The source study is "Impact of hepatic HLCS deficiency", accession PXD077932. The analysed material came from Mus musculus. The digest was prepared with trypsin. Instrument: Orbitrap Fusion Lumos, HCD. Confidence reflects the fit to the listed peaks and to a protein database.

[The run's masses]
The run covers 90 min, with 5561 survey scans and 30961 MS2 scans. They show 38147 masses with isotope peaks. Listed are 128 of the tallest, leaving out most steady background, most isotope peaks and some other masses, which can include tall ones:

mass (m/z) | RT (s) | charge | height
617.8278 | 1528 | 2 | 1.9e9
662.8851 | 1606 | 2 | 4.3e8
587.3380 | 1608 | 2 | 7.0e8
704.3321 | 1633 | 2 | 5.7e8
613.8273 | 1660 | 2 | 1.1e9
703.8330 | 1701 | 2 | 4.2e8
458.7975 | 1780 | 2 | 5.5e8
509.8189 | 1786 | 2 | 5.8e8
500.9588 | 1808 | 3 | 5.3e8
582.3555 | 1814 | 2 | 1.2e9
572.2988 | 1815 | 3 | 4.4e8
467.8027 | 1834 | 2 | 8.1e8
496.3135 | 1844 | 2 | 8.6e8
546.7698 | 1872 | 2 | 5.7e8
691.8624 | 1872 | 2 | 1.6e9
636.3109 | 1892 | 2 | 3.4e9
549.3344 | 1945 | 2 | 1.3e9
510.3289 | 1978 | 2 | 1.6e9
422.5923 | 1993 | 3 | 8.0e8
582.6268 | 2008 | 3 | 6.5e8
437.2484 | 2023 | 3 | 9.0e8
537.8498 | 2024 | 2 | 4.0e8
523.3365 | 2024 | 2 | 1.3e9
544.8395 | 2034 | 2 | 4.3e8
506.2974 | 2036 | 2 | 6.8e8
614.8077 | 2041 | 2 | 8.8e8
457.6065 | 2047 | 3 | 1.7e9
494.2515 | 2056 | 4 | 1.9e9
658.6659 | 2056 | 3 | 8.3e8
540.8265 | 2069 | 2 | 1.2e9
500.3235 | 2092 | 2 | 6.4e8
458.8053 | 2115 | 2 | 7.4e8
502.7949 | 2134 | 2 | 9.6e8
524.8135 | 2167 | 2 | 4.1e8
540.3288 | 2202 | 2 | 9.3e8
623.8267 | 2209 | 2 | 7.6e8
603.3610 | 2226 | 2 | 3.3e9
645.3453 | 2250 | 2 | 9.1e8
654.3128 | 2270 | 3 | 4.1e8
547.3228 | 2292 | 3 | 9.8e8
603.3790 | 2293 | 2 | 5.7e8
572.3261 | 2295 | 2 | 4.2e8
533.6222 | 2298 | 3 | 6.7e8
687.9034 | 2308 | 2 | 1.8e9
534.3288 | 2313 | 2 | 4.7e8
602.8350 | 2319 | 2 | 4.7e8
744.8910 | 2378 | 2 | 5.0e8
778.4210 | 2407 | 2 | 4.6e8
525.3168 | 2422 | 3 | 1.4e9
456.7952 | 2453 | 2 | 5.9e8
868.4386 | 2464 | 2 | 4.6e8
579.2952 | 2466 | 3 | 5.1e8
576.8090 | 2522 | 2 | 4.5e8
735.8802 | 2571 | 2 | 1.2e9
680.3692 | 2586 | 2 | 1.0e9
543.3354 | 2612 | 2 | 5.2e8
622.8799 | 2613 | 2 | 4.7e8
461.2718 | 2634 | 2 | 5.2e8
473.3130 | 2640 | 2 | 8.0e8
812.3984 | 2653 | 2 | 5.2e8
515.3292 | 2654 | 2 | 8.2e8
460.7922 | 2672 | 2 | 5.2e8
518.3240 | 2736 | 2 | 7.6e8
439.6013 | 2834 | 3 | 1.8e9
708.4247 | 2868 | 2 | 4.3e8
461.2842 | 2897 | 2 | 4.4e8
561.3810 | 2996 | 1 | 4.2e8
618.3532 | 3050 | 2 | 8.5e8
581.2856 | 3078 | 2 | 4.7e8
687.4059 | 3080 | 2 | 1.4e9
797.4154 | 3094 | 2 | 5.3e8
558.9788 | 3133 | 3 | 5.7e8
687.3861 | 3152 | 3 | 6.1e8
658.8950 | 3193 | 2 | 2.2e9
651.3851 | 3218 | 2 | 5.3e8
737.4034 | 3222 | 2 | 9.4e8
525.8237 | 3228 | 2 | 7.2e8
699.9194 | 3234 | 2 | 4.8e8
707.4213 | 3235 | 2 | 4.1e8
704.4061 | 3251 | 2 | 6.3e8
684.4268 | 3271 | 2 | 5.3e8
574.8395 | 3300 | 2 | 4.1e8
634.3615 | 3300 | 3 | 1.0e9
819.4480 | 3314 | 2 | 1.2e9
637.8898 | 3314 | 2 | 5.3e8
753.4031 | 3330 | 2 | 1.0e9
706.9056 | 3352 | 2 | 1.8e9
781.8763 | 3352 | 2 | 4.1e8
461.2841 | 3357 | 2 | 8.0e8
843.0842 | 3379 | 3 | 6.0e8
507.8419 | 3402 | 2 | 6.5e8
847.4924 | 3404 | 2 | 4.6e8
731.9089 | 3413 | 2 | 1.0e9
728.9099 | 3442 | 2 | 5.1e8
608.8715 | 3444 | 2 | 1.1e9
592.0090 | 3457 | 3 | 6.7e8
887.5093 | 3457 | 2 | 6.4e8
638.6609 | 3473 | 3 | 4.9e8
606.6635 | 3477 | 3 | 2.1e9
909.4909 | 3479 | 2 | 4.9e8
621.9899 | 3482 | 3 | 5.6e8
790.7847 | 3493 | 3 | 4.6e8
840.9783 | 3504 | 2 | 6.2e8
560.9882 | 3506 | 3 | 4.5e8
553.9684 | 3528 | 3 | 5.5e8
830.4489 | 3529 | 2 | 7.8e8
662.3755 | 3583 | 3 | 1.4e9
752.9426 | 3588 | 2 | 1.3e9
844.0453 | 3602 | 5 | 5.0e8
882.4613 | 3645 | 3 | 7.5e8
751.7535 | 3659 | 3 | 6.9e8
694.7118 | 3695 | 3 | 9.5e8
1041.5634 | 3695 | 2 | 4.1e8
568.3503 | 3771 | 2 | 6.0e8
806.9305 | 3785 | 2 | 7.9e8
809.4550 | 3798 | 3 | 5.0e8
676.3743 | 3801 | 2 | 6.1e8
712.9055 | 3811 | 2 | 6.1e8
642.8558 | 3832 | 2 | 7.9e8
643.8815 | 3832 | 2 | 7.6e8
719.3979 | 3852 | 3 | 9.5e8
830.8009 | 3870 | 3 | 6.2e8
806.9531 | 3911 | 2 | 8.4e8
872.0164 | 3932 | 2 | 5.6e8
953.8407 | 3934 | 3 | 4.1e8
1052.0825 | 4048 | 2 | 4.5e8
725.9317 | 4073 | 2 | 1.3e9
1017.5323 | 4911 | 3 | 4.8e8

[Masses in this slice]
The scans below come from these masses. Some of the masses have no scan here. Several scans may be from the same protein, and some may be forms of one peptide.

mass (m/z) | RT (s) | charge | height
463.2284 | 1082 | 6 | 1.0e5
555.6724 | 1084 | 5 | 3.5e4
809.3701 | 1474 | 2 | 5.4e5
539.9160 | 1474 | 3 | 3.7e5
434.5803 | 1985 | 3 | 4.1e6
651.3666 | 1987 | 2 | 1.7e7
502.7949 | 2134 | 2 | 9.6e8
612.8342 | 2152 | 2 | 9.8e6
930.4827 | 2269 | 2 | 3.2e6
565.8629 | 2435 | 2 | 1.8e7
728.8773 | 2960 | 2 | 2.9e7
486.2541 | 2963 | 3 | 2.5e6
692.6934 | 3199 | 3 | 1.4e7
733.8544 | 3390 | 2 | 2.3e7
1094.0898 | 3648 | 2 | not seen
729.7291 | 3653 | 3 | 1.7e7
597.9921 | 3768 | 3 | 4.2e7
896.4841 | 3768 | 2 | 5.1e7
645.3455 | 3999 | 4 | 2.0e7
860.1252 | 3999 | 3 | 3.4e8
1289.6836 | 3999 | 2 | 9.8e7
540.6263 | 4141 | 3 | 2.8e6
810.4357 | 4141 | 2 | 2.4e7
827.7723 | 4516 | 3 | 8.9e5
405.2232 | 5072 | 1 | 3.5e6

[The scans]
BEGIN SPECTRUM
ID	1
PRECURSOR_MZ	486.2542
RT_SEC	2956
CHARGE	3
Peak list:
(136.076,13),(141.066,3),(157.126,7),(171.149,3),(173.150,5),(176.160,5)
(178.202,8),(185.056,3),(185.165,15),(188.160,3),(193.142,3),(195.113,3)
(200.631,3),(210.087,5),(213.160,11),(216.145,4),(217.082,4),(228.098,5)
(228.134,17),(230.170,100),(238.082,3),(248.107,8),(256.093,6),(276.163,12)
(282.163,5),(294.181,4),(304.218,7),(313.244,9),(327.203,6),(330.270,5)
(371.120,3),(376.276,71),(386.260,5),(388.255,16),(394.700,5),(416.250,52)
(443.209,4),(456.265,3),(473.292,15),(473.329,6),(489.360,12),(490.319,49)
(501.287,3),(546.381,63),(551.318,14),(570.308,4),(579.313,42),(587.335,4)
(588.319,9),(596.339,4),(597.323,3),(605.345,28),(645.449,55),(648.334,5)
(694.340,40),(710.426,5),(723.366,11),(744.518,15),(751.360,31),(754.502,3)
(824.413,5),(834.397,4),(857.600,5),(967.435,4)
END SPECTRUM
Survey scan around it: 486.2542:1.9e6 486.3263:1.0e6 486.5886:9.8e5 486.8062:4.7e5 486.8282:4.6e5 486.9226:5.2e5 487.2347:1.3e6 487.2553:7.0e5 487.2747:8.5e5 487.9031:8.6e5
Likeliest peptide: [+229.1629]-WYN[+0.9840]GTDNK[+229.1629] - very strong, 99%
Ion assignments: 136.08 imm Y, 217.08 int. TD, 230.17 intact tag, 376.28 y1, 388.26 a1, 416.25 b1, 473.29 y2-NH3, 490.32 y2, 551.32 a2, 579.31 b2, 587.34 y3-H2O, 588.32 y3-NH3, 605.35 y3, 694.34 b3, 723.37 a4, 751.36 b4, 834.40 b5-H2O, 967.44 b6

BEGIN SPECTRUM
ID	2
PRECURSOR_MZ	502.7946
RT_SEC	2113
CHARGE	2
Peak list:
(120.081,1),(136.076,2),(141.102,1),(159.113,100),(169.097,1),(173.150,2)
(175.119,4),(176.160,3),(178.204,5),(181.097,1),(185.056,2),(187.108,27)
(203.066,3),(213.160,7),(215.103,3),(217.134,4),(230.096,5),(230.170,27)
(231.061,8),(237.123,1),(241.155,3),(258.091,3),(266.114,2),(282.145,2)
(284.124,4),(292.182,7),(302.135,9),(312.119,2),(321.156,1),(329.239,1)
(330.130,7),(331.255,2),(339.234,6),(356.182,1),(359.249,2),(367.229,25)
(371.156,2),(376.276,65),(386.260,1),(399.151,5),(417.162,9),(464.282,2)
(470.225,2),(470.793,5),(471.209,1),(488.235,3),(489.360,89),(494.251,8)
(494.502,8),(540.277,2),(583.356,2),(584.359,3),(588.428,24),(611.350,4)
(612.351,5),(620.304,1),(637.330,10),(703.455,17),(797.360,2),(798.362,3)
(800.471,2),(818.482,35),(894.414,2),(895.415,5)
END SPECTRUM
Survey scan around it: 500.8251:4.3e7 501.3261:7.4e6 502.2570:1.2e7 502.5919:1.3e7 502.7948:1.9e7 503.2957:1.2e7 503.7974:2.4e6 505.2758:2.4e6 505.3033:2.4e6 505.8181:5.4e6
Likeliest peptide: no reliable match

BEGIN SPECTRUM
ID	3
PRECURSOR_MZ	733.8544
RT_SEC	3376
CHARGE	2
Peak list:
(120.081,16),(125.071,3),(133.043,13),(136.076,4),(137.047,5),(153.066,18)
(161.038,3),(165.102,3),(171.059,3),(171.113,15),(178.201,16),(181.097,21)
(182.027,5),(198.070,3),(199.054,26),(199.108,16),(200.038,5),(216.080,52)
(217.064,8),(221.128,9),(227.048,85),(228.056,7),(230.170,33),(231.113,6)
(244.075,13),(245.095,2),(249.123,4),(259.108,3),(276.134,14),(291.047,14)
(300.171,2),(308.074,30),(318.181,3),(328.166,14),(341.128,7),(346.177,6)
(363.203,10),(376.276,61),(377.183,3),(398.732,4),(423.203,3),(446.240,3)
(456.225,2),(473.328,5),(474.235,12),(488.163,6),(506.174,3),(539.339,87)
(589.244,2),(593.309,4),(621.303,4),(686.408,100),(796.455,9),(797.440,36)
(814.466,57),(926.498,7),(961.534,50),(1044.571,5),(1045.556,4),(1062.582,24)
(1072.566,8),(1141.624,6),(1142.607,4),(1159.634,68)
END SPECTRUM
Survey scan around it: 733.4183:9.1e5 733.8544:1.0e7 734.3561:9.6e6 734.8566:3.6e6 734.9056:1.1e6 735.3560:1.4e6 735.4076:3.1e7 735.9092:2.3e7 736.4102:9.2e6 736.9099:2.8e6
Likeliest peptide: C[+57.0215]M[+15.9949]PTFQFYK[+229.1629] - very strong, 99%
Ion assignments: 120.08 imm F, 133.04 a1, 136.08 imm Y, 171.11 int. PT-CO, 181.10 int. PT-H2O, 199.11 int. PT, 221.13 int. TF-CO, 230.17 intact tag, 231.11 int. TF-H2O, 244.08 b2-CH4SO, 245.10 int. M[+15.9949]P, 249.12 int. TF, 276.13 int. FQ, 308.07 b2, 328.17 int. PTF-H2O, 341.13 b3-CH4SO, 346.18 int. PTF, 376.28 y1, 377.18 int. TFQ, 423.20 int. FQF, 474.24 int. PTFQ, 488.16 b4-H2O, 506.17 b4, 539.34 y2, 589.24 b5-CH4SO, 621.30 int. PTFQF, 686.41 y3, 796.46 y4-H2O, 797.44 y4-NH3, 814.47 y4, 961.53 y5, 1044.57 y6-H2O, 1045.56 y6-NH3, 1062.58 y6, 1141.62 y7-H2O, 1142.61 y7-NH3, 1159.63 y7

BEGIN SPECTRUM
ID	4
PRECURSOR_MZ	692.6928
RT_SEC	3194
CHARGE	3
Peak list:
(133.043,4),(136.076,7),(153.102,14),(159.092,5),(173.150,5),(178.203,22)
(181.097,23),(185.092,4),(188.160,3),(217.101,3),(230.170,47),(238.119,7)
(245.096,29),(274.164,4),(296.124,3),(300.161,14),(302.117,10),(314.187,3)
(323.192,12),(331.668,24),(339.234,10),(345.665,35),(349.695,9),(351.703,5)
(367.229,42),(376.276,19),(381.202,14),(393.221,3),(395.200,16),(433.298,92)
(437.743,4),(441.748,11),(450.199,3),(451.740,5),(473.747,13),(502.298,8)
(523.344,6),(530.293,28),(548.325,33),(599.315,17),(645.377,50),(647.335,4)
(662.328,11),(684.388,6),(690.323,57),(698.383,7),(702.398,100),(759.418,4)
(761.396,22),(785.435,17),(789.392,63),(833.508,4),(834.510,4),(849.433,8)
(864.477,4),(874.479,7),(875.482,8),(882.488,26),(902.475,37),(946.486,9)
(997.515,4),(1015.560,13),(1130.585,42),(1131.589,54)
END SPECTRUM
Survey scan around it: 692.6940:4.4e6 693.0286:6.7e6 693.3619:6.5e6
Likeliest peptide: [+229.1629]-HYC[+57.0215]VILDPM[+15.9949]GPDGK[+229.1629] - very strong, 99%
Ion assignments: 133.04 imm C(cam), 136.08 imm Y, 217.10 int. PM[+15.9949]-CO, 230.17 intact tag, 245.10 int. PM[+15.9949], 302.12 int. PM[+15.9949]G, 314.19 y4-H2O²⁺, 323.19 y4²⁺, 339.23 a1, 345.67 b3²⁺, 351.70 y5²⁺, 367.23 b1, 376.28 y1, 395.20 b4²⁺, 433.30 y2, 441.75 y7-CH4SO²⁺, 451.74 b5²⁺, 473.75 y7²⁺, 502.30 a2, 530.29 b2, 548.33 y3, 645.38 y4, 662.33 a3, 684.39 y5-H2O, 690.32 b3, 702.40 y5, 761.40 a4, 785.44 y6-CH4SO, 789.39 b4, 849.43 y6, 874.48 a5, 882.49 y7-CH4SO, 902.48 b5, 946.49 y7, 997.52 y8-CH4SO, 1015.56 b6, 1130.59 b7, 1131.59 b7 13C

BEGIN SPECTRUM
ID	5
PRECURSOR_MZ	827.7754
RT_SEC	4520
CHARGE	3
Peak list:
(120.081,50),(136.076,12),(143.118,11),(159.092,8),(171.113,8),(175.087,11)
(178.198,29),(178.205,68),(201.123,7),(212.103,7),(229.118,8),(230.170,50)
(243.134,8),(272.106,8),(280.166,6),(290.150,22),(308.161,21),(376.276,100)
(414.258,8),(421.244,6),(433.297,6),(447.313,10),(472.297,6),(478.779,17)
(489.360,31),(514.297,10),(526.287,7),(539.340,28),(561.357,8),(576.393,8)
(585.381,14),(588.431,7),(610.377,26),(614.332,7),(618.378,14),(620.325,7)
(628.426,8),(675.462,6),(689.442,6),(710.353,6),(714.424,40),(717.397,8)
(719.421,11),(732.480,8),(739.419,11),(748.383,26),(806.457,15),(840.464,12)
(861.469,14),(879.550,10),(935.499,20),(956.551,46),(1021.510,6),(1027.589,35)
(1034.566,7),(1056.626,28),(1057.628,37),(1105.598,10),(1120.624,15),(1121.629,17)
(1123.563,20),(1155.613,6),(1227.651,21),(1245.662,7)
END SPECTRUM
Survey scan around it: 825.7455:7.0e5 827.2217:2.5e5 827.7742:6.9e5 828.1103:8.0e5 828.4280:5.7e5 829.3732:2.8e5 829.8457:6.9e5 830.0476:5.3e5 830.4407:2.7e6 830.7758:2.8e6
Likeliest peptide: [+229.1629]-ELLELEAMSMAVESTGNAK[+229.1629] - strong, 90%
Ion assignments: 230.17 intact tag, 376.28 y1, 447.31 y2, 472.30 b2, 561.36 y3, 585.38 b3, 618.38 y4, 714.42 b4, 719.42 y5, 806.46 y6, 935.50 y7, 956.55 b6, 1027.59 b7, 1034.57 y8, 1105.60 y9, 1227.65 b9-H2O, 1245.66 b9

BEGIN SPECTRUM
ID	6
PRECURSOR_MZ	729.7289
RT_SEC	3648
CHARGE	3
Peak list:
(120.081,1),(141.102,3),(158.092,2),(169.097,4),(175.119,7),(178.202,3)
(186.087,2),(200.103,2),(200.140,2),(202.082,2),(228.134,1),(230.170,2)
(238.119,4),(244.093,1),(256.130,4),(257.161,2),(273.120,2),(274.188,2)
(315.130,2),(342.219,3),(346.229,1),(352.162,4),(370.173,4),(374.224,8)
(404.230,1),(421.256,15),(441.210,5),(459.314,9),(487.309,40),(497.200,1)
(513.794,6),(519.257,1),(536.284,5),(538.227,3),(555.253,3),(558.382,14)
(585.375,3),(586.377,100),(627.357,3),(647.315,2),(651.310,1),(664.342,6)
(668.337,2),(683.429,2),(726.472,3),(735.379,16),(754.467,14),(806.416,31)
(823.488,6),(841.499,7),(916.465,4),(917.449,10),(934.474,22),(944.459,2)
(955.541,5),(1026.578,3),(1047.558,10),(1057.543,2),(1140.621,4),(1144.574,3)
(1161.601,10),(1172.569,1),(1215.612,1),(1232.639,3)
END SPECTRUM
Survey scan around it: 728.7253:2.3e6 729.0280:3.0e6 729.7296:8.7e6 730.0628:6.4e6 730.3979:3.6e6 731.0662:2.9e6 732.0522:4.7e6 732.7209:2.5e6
Likeliest peptide: [+229.1629]-GSLVPASNANLQAAQDFVR - very strong, 99%
Ion assignments: 120.08 imm F, 141.10 int. PA-CO, 158.09 y1-NH3, 169.10 int. PA, 175.12 y1, 186.09 int. NA, 200.10 int. QA, 200.14 int. NL-CO, 202.08 int. SN, 228.13 int. NL, 230.17 intact tag, 238.12 int. PAS-H2O, 244.09 int. QD, 256.13 int. PAS, 257.16 y2-NH3, 273.12 int. ASN, 274.19 y2, 315.13 int. AQD, 346.23 a2, 370.17 int. PASN, 374.22 b2, 404.23 y3-NH3, 421.26 y3, 441.21 int. PASNA, 459.31 a3, 487.31 b3, 519.26 y4-NH3, 536.28 y4, 555.25 int. PASNAN, 558.38 a4, 586.38 b4, 647.32 y5-NH3, 664.34 y5, 683.43 b5, 726.47 a6, 735.38 y6, 754.47 b6, 806.42 y7, 823.49 b7-H2O, 841.50 b7, 916.47 y8-H2O, 917.45 y8-NH3, 934.47 y8, 955.54 b8, 1026.58 b9, 1047.56 y9, 1140.62 b10, 1144.57 y10-NH3, 1161.60 y10, 1215.61 y11-NH3, 1232.64 y11

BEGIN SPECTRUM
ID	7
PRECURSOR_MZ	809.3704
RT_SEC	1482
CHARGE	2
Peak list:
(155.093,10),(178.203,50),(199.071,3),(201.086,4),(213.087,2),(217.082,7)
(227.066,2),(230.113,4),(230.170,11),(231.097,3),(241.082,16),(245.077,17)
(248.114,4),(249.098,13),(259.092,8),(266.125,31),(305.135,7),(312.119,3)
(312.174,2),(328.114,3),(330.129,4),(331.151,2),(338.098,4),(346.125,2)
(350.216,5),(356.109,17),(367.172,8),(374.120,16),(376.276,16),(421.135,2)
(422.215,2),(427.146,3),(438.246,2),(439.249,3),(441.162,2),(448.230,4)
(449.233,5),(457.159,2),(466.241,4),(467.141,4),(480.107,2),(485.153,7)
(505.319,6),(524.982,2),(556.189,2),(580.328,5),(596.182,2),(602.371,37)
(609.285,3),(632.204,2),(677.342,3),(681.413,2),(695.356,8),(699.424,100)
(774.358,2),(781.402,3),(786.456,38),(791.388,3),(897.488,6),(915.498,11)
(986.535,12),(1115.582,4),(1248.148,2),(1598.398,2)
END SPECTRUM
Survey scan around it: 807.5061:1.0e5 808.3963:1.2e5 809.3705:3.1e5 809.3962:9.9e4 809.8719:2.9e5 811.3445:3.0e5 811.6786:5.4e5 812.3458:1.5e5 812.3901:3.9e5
Likeliest peptide: EEDEEAESPPEK[+229.1629] - very strong, 99%
Ion assignments: 199.07 int. ES-H2O, 201.09 int. EA, 217.08 int. ES, 227.07 int. ED-H2O, 230.17 intact tag, 231.10 a2, 241.08 b2-H2O, 245.08 int. ED, 259.09 b2, 312.12 int. EEA-H2O, 330.13 int. EEA, 346.13 a3, 356.11 b3-H2O, 374.12 b3, 376.28 y1, 485.15 b4-H2O, 505.32 y2, 602.37 y3, 632.20 b5, 681.41 y4-H2O, 699.42 y4, 786.46 y5, 897.49 y6-H2O, 915.50 y6, 986.54 y7, 1115.58 y8

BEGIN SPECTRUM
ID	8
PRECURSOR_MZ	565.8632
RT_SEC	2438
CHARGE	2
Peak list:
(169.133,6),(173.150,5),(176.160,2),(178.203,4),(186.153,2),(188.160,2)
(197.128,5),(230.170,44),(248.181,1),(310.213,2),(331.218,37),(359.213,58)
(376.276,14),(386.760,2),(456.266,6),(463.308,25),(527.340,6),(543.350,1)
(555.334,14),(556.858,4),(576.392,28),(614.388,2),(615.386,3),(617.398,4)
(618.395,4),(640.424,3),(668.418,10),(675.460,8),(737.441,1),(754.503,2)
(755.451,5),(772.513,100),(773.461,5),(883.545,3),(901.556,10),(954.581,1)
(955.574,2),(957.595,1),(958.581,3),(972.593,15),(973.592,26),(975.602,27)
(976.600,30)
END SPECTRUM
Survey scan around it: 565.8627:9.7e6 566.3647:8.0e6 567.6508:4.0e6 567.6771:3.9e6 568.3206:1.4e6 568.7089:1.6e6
Likeliest peptide: [+42.0106]-RRLSLSK[+229.1629] - weak, 40%
Ion assignments: 230.17 intact tag, 376.28 y1, 463.31 y2, 527.34 a4, 555.33 b4, 556.86 precursor-H2O²⁺, 576.39 y3, 640.42 a5, 668.42 b5, 737.44 b6-H2O, 755.45 b6

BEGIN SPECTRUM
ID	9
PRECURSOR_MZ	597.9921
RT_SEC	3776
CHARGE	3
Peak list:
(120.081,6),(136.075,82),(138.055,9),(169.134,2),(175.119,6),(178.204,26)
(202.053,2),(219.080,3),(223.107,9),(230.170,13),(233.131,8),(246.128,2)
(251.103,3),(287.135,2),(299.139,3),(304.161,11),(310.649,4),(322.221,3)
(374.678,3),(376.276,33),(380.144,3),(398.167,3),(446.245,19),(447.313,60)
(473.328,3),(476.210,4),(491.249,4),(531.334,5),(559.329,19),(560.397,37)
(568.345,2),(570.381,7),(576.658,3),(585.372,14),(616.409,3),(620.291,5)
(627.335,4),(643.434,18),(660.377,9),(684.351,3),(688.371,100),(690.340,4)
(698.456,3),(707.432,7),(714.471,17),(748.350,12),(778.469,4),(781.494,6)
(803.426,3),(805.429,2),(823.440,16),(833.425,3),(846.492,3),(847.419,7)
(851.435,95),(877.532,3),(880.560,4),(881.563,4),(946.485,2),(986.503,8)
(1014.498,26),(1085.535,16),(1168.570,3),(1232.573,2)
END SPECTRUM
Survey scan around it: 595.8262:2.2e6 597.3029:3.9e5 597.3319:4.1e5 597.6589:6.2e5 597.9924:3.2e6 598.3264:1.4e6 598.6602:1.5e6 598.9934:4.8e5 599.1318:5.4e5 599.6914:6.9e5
Likeliest peptide: [+229.1629]-SEIEYYAM[+15.9949]LAK[+229.1629] - very strong, 99%
Ion assignments: 136.08 imm Y, 219.08 int. AM[+15.9949], 230.17 intact tag, 376.28 y1, 446.25 b2, 447.31 y2, 531.33 a3, 559.33 b3, 560.40 y3, 576.66 precursor-CH4SO³⁺, 643.43 y4-CH4SO, 660.38 a4, 688.37 b4, 707.43 y4, 714.47 y5-CH4SO, 778.47 y5, 823.44 a5, 833.43 b5-H2O, 851.44 b5, 877.53 y6-CH4SO, 986.50 a6, 1014.50 b6, 1085.54 b7, 1168.57 b8-CH4SO, 1232.57 b8

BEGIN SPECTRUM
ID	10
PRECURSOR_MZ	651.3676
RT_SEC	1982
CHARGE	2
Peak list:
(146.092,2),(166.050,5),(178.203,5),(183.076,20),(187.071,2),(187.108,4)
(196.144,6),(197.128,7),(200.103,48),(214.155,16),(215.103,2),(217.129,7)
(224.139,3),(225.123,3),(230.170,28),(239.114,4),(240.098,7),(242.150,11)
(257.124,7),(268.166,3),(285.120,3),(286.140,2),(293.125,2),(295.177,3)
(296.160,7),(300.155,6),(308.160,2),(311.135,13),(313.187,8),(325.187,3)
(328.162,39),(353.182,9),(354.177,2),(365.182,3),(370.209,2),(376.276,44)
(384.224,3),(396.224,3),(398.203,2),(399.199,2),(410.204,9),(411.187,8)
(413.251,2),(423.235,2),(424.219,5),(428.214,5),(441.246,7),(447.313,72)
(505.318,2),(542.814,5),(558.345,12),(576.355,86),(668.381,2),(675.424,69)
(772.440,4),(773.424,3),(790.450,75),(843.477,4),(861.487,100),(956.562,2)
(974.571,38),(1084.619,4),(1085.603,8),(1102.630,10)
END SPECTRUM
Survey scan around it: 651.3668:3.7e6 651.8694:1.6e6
Likeliest peptide: AQQLADVEAK[+229.1629] - very strong, 99%
Ion assignments: 183.08 b2-NH3, 187.07 int. AD, 187.11 int. DV-CO, 200.10 b2, 214.16 int. QL-CO, 215.10 int. DV, 230.17 intact tag, 242.15 int. QL, 257.12 int. QQ, 286.14 int. ADV, 300.16 int. LAD, 311.14 b3-NH3, 313.19 int. QLA, 328.16 b3, 370.21 int. QQL, 376.28 y1, 413.25 a4, 423.24 b4-H2O, 424.22 b4-NH3, 428.21 int. QLAD, 441.25 b4, 447.31 y2, 542.81 y8-H2O²⁺, 558.35 y3-H2O, 576.36 y3, 675.42 y4, 772.44 y5-H2O, 773.42 y5-NH3, 790.45 y5, 843.48 y6-H2O, 861.49 y6, 956.56 y7-H2O, 974.57 y7, 1084.62 y8-H2O, 1085.60 y8-NH3, 1102.63 y8

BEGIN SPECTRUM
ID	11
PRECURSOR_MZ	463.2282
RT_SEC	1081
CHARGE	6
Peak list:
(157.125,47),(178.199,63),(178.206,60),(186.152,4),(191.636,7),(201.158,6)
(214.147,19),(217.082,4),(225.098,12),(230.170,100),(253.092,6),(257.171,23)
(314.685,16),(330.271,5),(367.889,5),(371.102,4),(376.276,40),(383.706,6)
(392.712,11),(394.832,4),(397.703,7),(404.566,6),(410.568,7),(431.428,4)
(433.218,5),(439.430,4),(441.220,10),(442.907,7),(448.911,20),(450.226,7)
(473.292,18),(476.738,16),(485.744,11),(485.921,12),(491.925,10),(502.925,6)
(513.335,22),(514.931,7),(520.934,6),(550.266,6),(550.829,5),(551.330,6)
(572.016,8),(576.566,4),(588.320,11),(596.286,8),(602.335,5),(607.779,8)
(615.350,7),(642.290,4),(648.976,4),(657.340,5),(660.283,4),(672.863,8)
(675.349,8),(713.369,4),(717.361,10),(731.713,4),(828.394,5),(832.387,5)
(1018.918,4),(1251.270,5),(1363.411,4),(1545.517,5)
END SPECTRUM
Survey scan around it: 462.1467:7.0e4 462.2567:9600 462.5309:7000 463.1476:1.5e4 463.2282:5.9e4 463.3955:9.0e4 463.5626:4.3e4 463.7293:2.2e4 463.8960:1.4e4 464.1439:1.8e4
Likeliest peptide: K[+229.1629]DDSHSAEDSEDEK[+229.1629]DDHK[+229.1629] - strong, 85% / [+229.1629]-KDDSHSAEDSEDEK[+229.1629]DDHK[+229.1629] - very weak, 15%
Localization is not certain.
Ion assignments for the first candidate: 230.17 intact tag, 257.17 y2²⁺, 314.69 y3²⁺, 330.27 a1, 376.28 y1, 397.70 b5-H2O²⁺, 410.57 y6³⁺, 441.22 b6-H2O²⁺, 448.91 y7³⁺, 450.23 b6²⁺, 473.29 b2, 476.74 b7-H2O²⁺, 485.74 b7²⁺, 491.93 y8³⁺, 513.34 y2, 520.93 y9³⁺, 550.27 b8²⁺, 550.83 y5²⁺, 551.33 y5²⁺ 13C, 588.32 b3, 602.34 int. DEK[+229.1629], 607.78 b9²⁺, 615.35 y6²⁺, 642.29 b10-H2O²⁺, 657.34 b4-H2O, 672.86 y7²⁺, 675.35 b4, 717.36 int. DEK[+229.1629]D

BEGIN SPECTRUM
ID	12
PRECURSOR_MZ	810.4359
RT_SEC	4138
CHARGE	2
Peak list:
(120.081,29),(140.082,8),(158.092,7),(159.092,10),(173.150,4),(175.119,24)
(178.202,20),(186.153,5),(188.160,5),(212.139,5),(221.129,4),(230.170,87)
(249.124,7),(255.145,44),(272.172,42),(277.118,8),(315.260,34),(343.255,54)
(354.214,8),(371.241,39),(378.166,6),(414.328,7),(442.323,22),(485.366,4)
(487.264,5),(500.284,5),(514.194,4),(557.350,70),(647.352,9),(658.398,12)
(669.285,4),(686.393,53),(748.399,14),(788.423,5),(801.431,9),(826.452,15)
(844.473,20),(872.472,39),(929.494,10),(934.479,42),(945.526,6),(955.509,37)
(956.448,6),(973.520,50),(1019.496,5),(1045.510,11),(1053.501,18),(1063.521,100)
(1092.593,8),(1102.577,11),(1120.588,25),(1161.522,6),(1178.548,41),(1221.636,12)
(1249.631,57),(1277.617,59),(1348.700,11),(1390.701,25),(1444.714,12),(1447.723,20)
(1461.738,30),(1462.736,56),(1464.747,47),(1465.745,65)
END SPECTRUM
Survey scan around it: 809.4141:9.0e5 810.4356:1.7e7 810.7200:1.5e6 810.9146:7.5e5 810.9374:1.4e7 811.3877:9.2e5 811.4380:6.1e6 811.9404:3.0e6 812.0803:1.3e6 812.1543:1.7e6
Likeliest peptide: [+229.1629]-LVDEWTFEVPR - very strong, 99%
Ion assignments: 120.08 imm F, 158.09 y1-NH3, 159.09 imm W, 175.12 y1, 221.13 int. TF-CO, 230.17 intact tag, 249.12 int. TF, 255.15 y2-NH3, 272.17 y2, 277.12 int. FE, 315.26 a1, 343.26 b1, 354.21 y3-NH3, 371.24 y3, 378.17 int. TFE, 414.33 a2, 442.32 b2, 500.28 y4, 557.35 b3, 647.35 y5, 658.40 a4, 686.39 b4, 748.40 y6, 801.43 precursor-H2O²⁺, 844.47 a5, 872.47 b5, 934.48 y7, 945.53 a6, 955.51 b6-H2O, 973.52 b6, 1045.51 y8-H2O, 1063.52 y8, 1092.59 a7, 1102.58 b7-H2O, 1120.59 b7, 1161.52 y9-NH3, 1178.55 y9, 1221.64 a8, 1249.63 b8, 1277.62 y10, 1348.70 b9

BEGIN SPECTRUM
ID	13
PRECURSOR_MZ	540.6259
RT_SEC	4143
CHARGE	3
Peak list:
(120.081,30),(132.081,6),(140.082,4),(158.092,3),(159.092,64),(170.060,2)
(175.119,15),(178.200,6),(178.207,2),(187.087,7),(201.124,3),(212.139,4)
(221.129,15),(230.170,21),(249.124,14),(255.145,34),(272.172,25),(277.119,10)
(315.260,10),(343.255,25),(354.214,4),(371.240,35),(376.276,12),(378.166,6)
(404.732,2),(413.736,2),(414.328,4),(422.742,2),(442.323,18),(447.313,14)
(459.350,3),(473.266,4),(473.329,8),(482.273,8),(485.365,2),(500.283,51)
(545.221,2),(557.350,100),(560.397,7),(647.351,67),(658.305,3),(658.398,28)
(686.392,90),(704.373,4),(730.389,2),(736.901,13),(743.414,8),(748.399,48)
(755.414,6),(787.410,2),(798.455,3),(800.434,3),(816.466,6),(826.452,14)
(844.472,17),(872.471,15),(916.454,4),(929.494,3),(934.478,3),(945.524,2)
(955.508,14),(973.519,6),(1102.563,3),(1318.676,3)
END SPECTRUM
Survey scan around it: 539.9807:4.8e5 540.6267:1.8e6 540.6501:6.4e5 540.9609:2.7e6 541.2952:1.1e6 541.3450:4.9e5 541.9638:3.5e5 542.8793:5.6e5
The same neutral mass as scan 12, at another charge and at about the same time. The peaks in common include scan 12's b6, y1, y2, y3, y4, y5, y6 and y7.
Likeliest peptide: [+229.1629]-LVDEWTFEVPR - very strong, 99%
Ion assignments: 120.08 imm F, 158.09 y1-NH3, 159.09 imm W, 175.12 y1, 221.13 int. TF-CO, 230.17 intact tag, 249.12 int. TF, 255.15 y2-NH3, 272.17 y2, 277.12 int. FE, 315.26 a1, 343.26 b1, 354.21 y3-NH3, 371.24 y3, 378.17 int. TFE, 414.33 a2, 442.32 b2, 482.27 y4-H2O, 500.28 y4, 557.35 b3, 647.35 y5, 658.40 a4, 686.39 b4, 730.39 y6-H2O, 748.40 y6, 844.47 a5, 872.47 b5, 934.48 y7, 945.52 a6, 955.51 b6-H2O, 973.52 b6

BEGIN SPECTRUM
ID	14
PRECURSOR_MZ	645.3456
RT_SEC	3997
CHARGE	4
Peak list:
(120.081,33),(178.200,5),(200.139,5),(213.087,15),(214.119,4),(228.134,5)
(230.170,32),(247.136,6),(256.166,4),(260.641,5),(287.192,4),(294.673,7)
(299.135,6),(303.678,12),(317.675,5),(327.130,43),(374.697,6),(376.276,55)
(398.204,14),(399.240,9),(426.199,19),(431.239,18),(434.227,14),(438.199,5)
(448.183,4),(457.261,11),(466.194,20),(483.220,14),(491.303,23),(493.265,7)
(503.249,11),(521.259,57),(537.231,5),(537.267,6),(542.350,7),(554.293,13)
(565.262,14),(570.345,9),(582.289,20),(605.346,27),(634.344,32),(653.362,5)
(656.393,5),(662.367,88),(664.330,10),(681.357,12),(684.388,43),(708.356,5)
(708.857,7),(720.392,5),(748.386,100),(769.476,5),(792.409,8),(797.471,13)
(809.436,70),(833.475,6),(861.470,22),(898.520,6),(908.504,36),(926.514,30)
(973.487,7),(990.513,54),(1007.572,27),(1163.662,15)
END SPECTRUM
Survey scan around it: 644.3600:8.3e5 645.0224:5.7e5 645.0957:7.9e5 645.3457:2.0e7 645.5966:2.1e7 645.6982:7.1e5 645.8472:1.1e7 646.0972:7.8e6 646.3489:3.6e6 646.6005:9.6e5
Likeliest peptide: [+229.1629]-GM[+15.9949]SLNLEPDNVGVVVFGNDK[+229.1629] - very strong, 99%
Ion assignments: 120.08 imm F, 200.14 int. LN-CO, 213.09 int. PD, 214.12 int. NV, 228.13 int. LN, 230.17 intact tag, 256.17 int. VGV, 287.19 b1, 327.13 int. PDN, 376.28 y1, 426.20 int. PDNV, 434.23 b2, 457.26 b3-CH4SO, 483.22 int. PDNVG, 491.30 y2, 493.27 a3, 503.25 b3-H2O, 521.26 b3, 570.35 b4-CH4SO, 582.29 int. PDNVGV, 605.35 y3, 634.34 b4, 662.37 y4, 684.39 b5-CH4SO, 720.39 a5, 748.39 b5, 792.41 y5-NH3, 797.47 b6-CH4SO, 809.44 y5, 833.48 a6, 861.47 b6, 908.50 y6, 926.51 b7-CH4SO, 973.49 b7-NH3, 990.51 b7, 1007.57 y7, 1163.66 y9

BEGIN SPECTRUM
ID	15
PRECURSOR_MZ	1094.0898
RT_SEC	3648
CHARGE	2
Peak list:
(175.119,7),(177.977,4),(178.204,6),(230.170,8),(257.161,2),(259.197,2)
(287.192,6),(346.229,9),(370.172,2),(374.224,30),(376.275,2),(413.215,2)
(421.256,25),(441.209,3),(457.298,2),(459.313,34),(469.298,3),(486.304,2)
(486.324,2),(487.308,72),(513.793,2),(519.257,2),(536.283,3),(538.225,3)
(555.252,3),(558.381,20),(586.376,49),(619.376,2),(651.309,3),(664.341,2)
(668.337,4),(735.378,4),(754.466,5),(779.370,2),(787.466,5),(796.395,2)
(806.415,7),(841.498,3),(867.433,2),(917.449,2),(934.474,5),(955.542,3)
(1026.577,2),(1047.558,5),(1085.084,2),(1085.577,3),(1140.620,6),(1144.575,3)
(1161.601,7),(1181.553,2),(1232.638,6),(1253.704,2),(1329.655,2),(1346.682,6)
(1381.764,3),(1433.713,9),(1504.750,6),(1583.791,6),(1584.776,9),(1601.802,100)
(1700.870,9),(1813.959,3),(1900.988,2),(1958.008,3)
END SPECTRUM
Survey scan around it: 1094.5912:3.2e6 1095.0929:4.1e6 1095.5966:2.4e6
Same neutral mass as scan 6, in a different charge state and at about the same time. Recurring here: scan 6's y4, y5, y6, y7, y8, y9, y10 and y11.
Likeliest peptide: [+229.1629]-GSLVPASNANLQAAQDFVR - very strong, 99%
Ion assignments: 175.12 y1, 230.17 intact tag, 257.16 y2-NH3, 259.20 a1, 287.19 b1, 346.23 a2, 370.17 int. PASN, 374.22 b2, 413.22 int. NANL, 421.26 y3, 441.21 int. PASNA, 459.31 a3, 469.30 b3-H2O, 487.31 b3, 519.26 y4-NH3, 536.28 y4, 555.25 int. PASNAN, 558.38 a4, 586.38 b4, 664.34 y5, 735.38 y6, 754.47 b6, 806.42 y7, 841.50 b7, 917.45 y8-NH3, 934.47 y8, 955.54 b8, 1026.58 b9, 1047.56 y9, 1085.08 precursor-H2O²⁺, 1085.58 precursor-NH3²⁺, 1140.62 b10, 1144.58 y10-NH3, 1161.60 y10, 1232.64 y11, 1253.70 b11, 1329.66 y12-NH3, 1346.68 y12, 1381.76 b12, 1433.71 y13, 1504.75 y14, 1583.79 y15-H2O, 1584.78 y15-NH3, 1601.80 y15, 1700.87 y16, 1813.96 y17, 1900.99 y18

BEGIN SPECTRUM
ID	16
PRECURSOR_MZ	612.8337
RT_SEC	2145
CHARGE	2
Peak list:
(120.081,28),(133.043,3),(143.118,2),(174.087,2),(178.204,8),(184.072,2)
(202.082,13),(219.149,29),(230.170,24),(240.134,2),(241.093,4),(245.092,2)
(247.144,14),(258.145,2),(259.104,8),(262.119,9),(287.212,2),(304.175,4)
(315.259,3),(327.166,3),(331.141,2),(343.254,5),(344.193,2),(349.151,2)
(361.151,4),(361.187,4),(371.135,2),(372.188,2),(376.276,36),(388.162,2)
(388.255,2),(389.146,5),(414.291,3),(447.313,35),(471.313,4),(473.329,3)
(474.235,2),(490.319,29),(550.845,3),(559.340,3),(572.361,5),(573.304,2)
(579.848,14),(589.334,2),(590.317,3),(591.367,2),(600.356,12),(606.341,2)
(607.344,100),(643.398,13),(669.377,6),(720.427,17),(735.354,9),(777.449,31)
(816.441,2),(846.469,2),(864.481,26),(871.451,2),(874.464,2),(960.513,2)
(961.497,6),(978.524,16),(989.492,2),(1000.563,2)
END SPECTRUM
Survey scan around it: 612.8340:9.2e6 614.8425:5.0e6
Likeliest peptide: VFNSGIC[+57.0215]AK[+229.1629] - very strong, 99%
Ion assignments: 120.08 imm F, 133.04 imm C(cam), 174.09 int. NS-CO, 184.07 int. NS-H2O, 202.08 int. NS, 219.15 a2, 230.17 intact tag, 240.13 int. SGI-H2O, 241.09 int. NSG-H2O, 247.14 b2, 258.15 int. SGI, 259.10 int. NSG, 262.12 int. FN, 331.14 int. GIC[+57.0215], 349.15 int. FNS, 361.19 b3, 372.19 int. NSGI, 376.28 y1, 447.31 y2, 589.33 y3-H2O, 590.32 y3-NH3, 607.34 y3, 720.43 y4, 777.45 y5, 846.47 y6-H2O, 864.48 y6, 960.51 y7-H2O, 961.50 y7-NH3, 978.52 y7

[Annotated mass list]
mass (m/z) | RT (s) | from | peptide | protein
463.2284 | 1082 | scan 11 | K[+229.1629]DDSHSAEDSEDEK[+229.1629]DDHK[+229.1629] (site uncertain) | Nucks1
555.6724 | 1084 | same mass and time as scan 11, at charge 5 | K[+229.1629]DDSHSAEDSEDEK[+229.1629]DDHK[+229.1629] (site uncertain) | Nucks1
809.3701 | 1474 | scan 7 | EEDEEAESPPEK[+229.1629] | Nucks1
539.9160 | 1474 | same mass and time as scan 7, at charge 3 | EEDEEAESPPEK[+229.1629] | Nucks1
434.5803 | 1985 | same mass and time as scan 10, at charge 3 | AQQLADVEAK[+229.1629] | Mvp
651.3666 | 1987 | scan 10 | AQQLADVEAK[+229.1629] | Mvp
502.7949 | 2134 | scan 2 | no label | -
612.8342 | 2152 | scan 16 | VFNSGIC[+57.0215]AK[+229.1629] | Gimap4
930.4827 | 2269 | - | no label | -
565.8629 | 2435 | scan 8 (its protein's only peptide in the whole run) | [+42.0106]-RRLSLSK[+229.1629] (only a guess) | Susd3, if the peptide is right (rests on one peptide)
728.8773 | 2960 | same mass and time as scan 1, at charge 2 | [+229.1629]-WYN[+0.9840]GTDNK[+229.1629] | Got1
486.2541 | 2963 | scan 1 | [+229.1629]-WYN[+0.9840]GTDNK[+229.1629] | Got1
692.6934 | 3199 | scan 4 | [+229.1629]-HYC[+57.0215]VILDPM[+15.9949]GPDGK[+229.1629] | Mvp
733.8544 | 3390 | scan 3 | C[+57.0215]M[+15.9949]PTFQFYK[+229.1629] | Txn
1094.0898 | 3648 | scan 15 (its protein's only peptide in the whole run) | [+229.1629]-GSLVPASNANLQAAQDFVR | Itih1 (rests on one peptide)
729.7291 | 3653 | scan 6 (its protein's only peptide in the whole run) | [+229.1629]-GSLVPASNANLQAAQDFVR | Itih1 (rests on one peptide)
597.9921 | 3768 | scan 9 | [+229.1629]-SEIEYYAM[+15.9949]LAK[+229.1629] | Rpl30
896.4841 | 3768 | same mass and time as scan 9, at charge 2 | [+229.1629]-SEIEYYAM[+15.9949]LAK[+229.1629] | Rpl30
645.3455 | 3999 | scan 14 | [+229.1629]-GM[+15.9949]SLNLEPDNVGVVVFGNDK[+229.1629] | Atp5f1a
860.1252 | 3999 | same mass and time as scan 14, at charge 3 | [+229.1629]-GM[+15.9949]SLNLEPDNVGVVVFGNDK[+229.1629] | Atp5f1a
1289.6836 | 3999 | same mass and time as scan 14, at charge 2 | [+229.1629]-GM[+15.9949]SLNLEPDNVGVVVFGNDK[+229.1629] | Atp5f1a
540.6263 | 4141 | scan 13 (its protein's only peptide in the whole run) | [+229.1629]-LVDEWTFEVPR | Ugt2b35 (rests on one peptide)
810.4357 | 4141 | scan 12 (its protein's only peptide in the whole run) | [+229.1629]-LVDEWTFEVPR | Ugt2b35 (rests on one peptide)
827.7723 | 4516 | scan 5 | [+229.1629]-ELLELEAMSMAVESTGNAK[+229.1629] | Mvp
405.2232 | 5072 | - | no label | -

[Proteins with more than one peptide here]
- Scans 4, 5 and 10: 3 peptides of Major vault protein (Mvp, Q9EQK5). These scans cover residues 280-293, 705-723 and 784-793 of its 861 residues.
- Scans 7 and 11: 2 peptides of Nuclear ubiquitous casein and cyclin-dependent kinase substrate 1 (Nucks1, Q80XU3). These scans cover residues 70-87 and 207-218 of its 234 residues.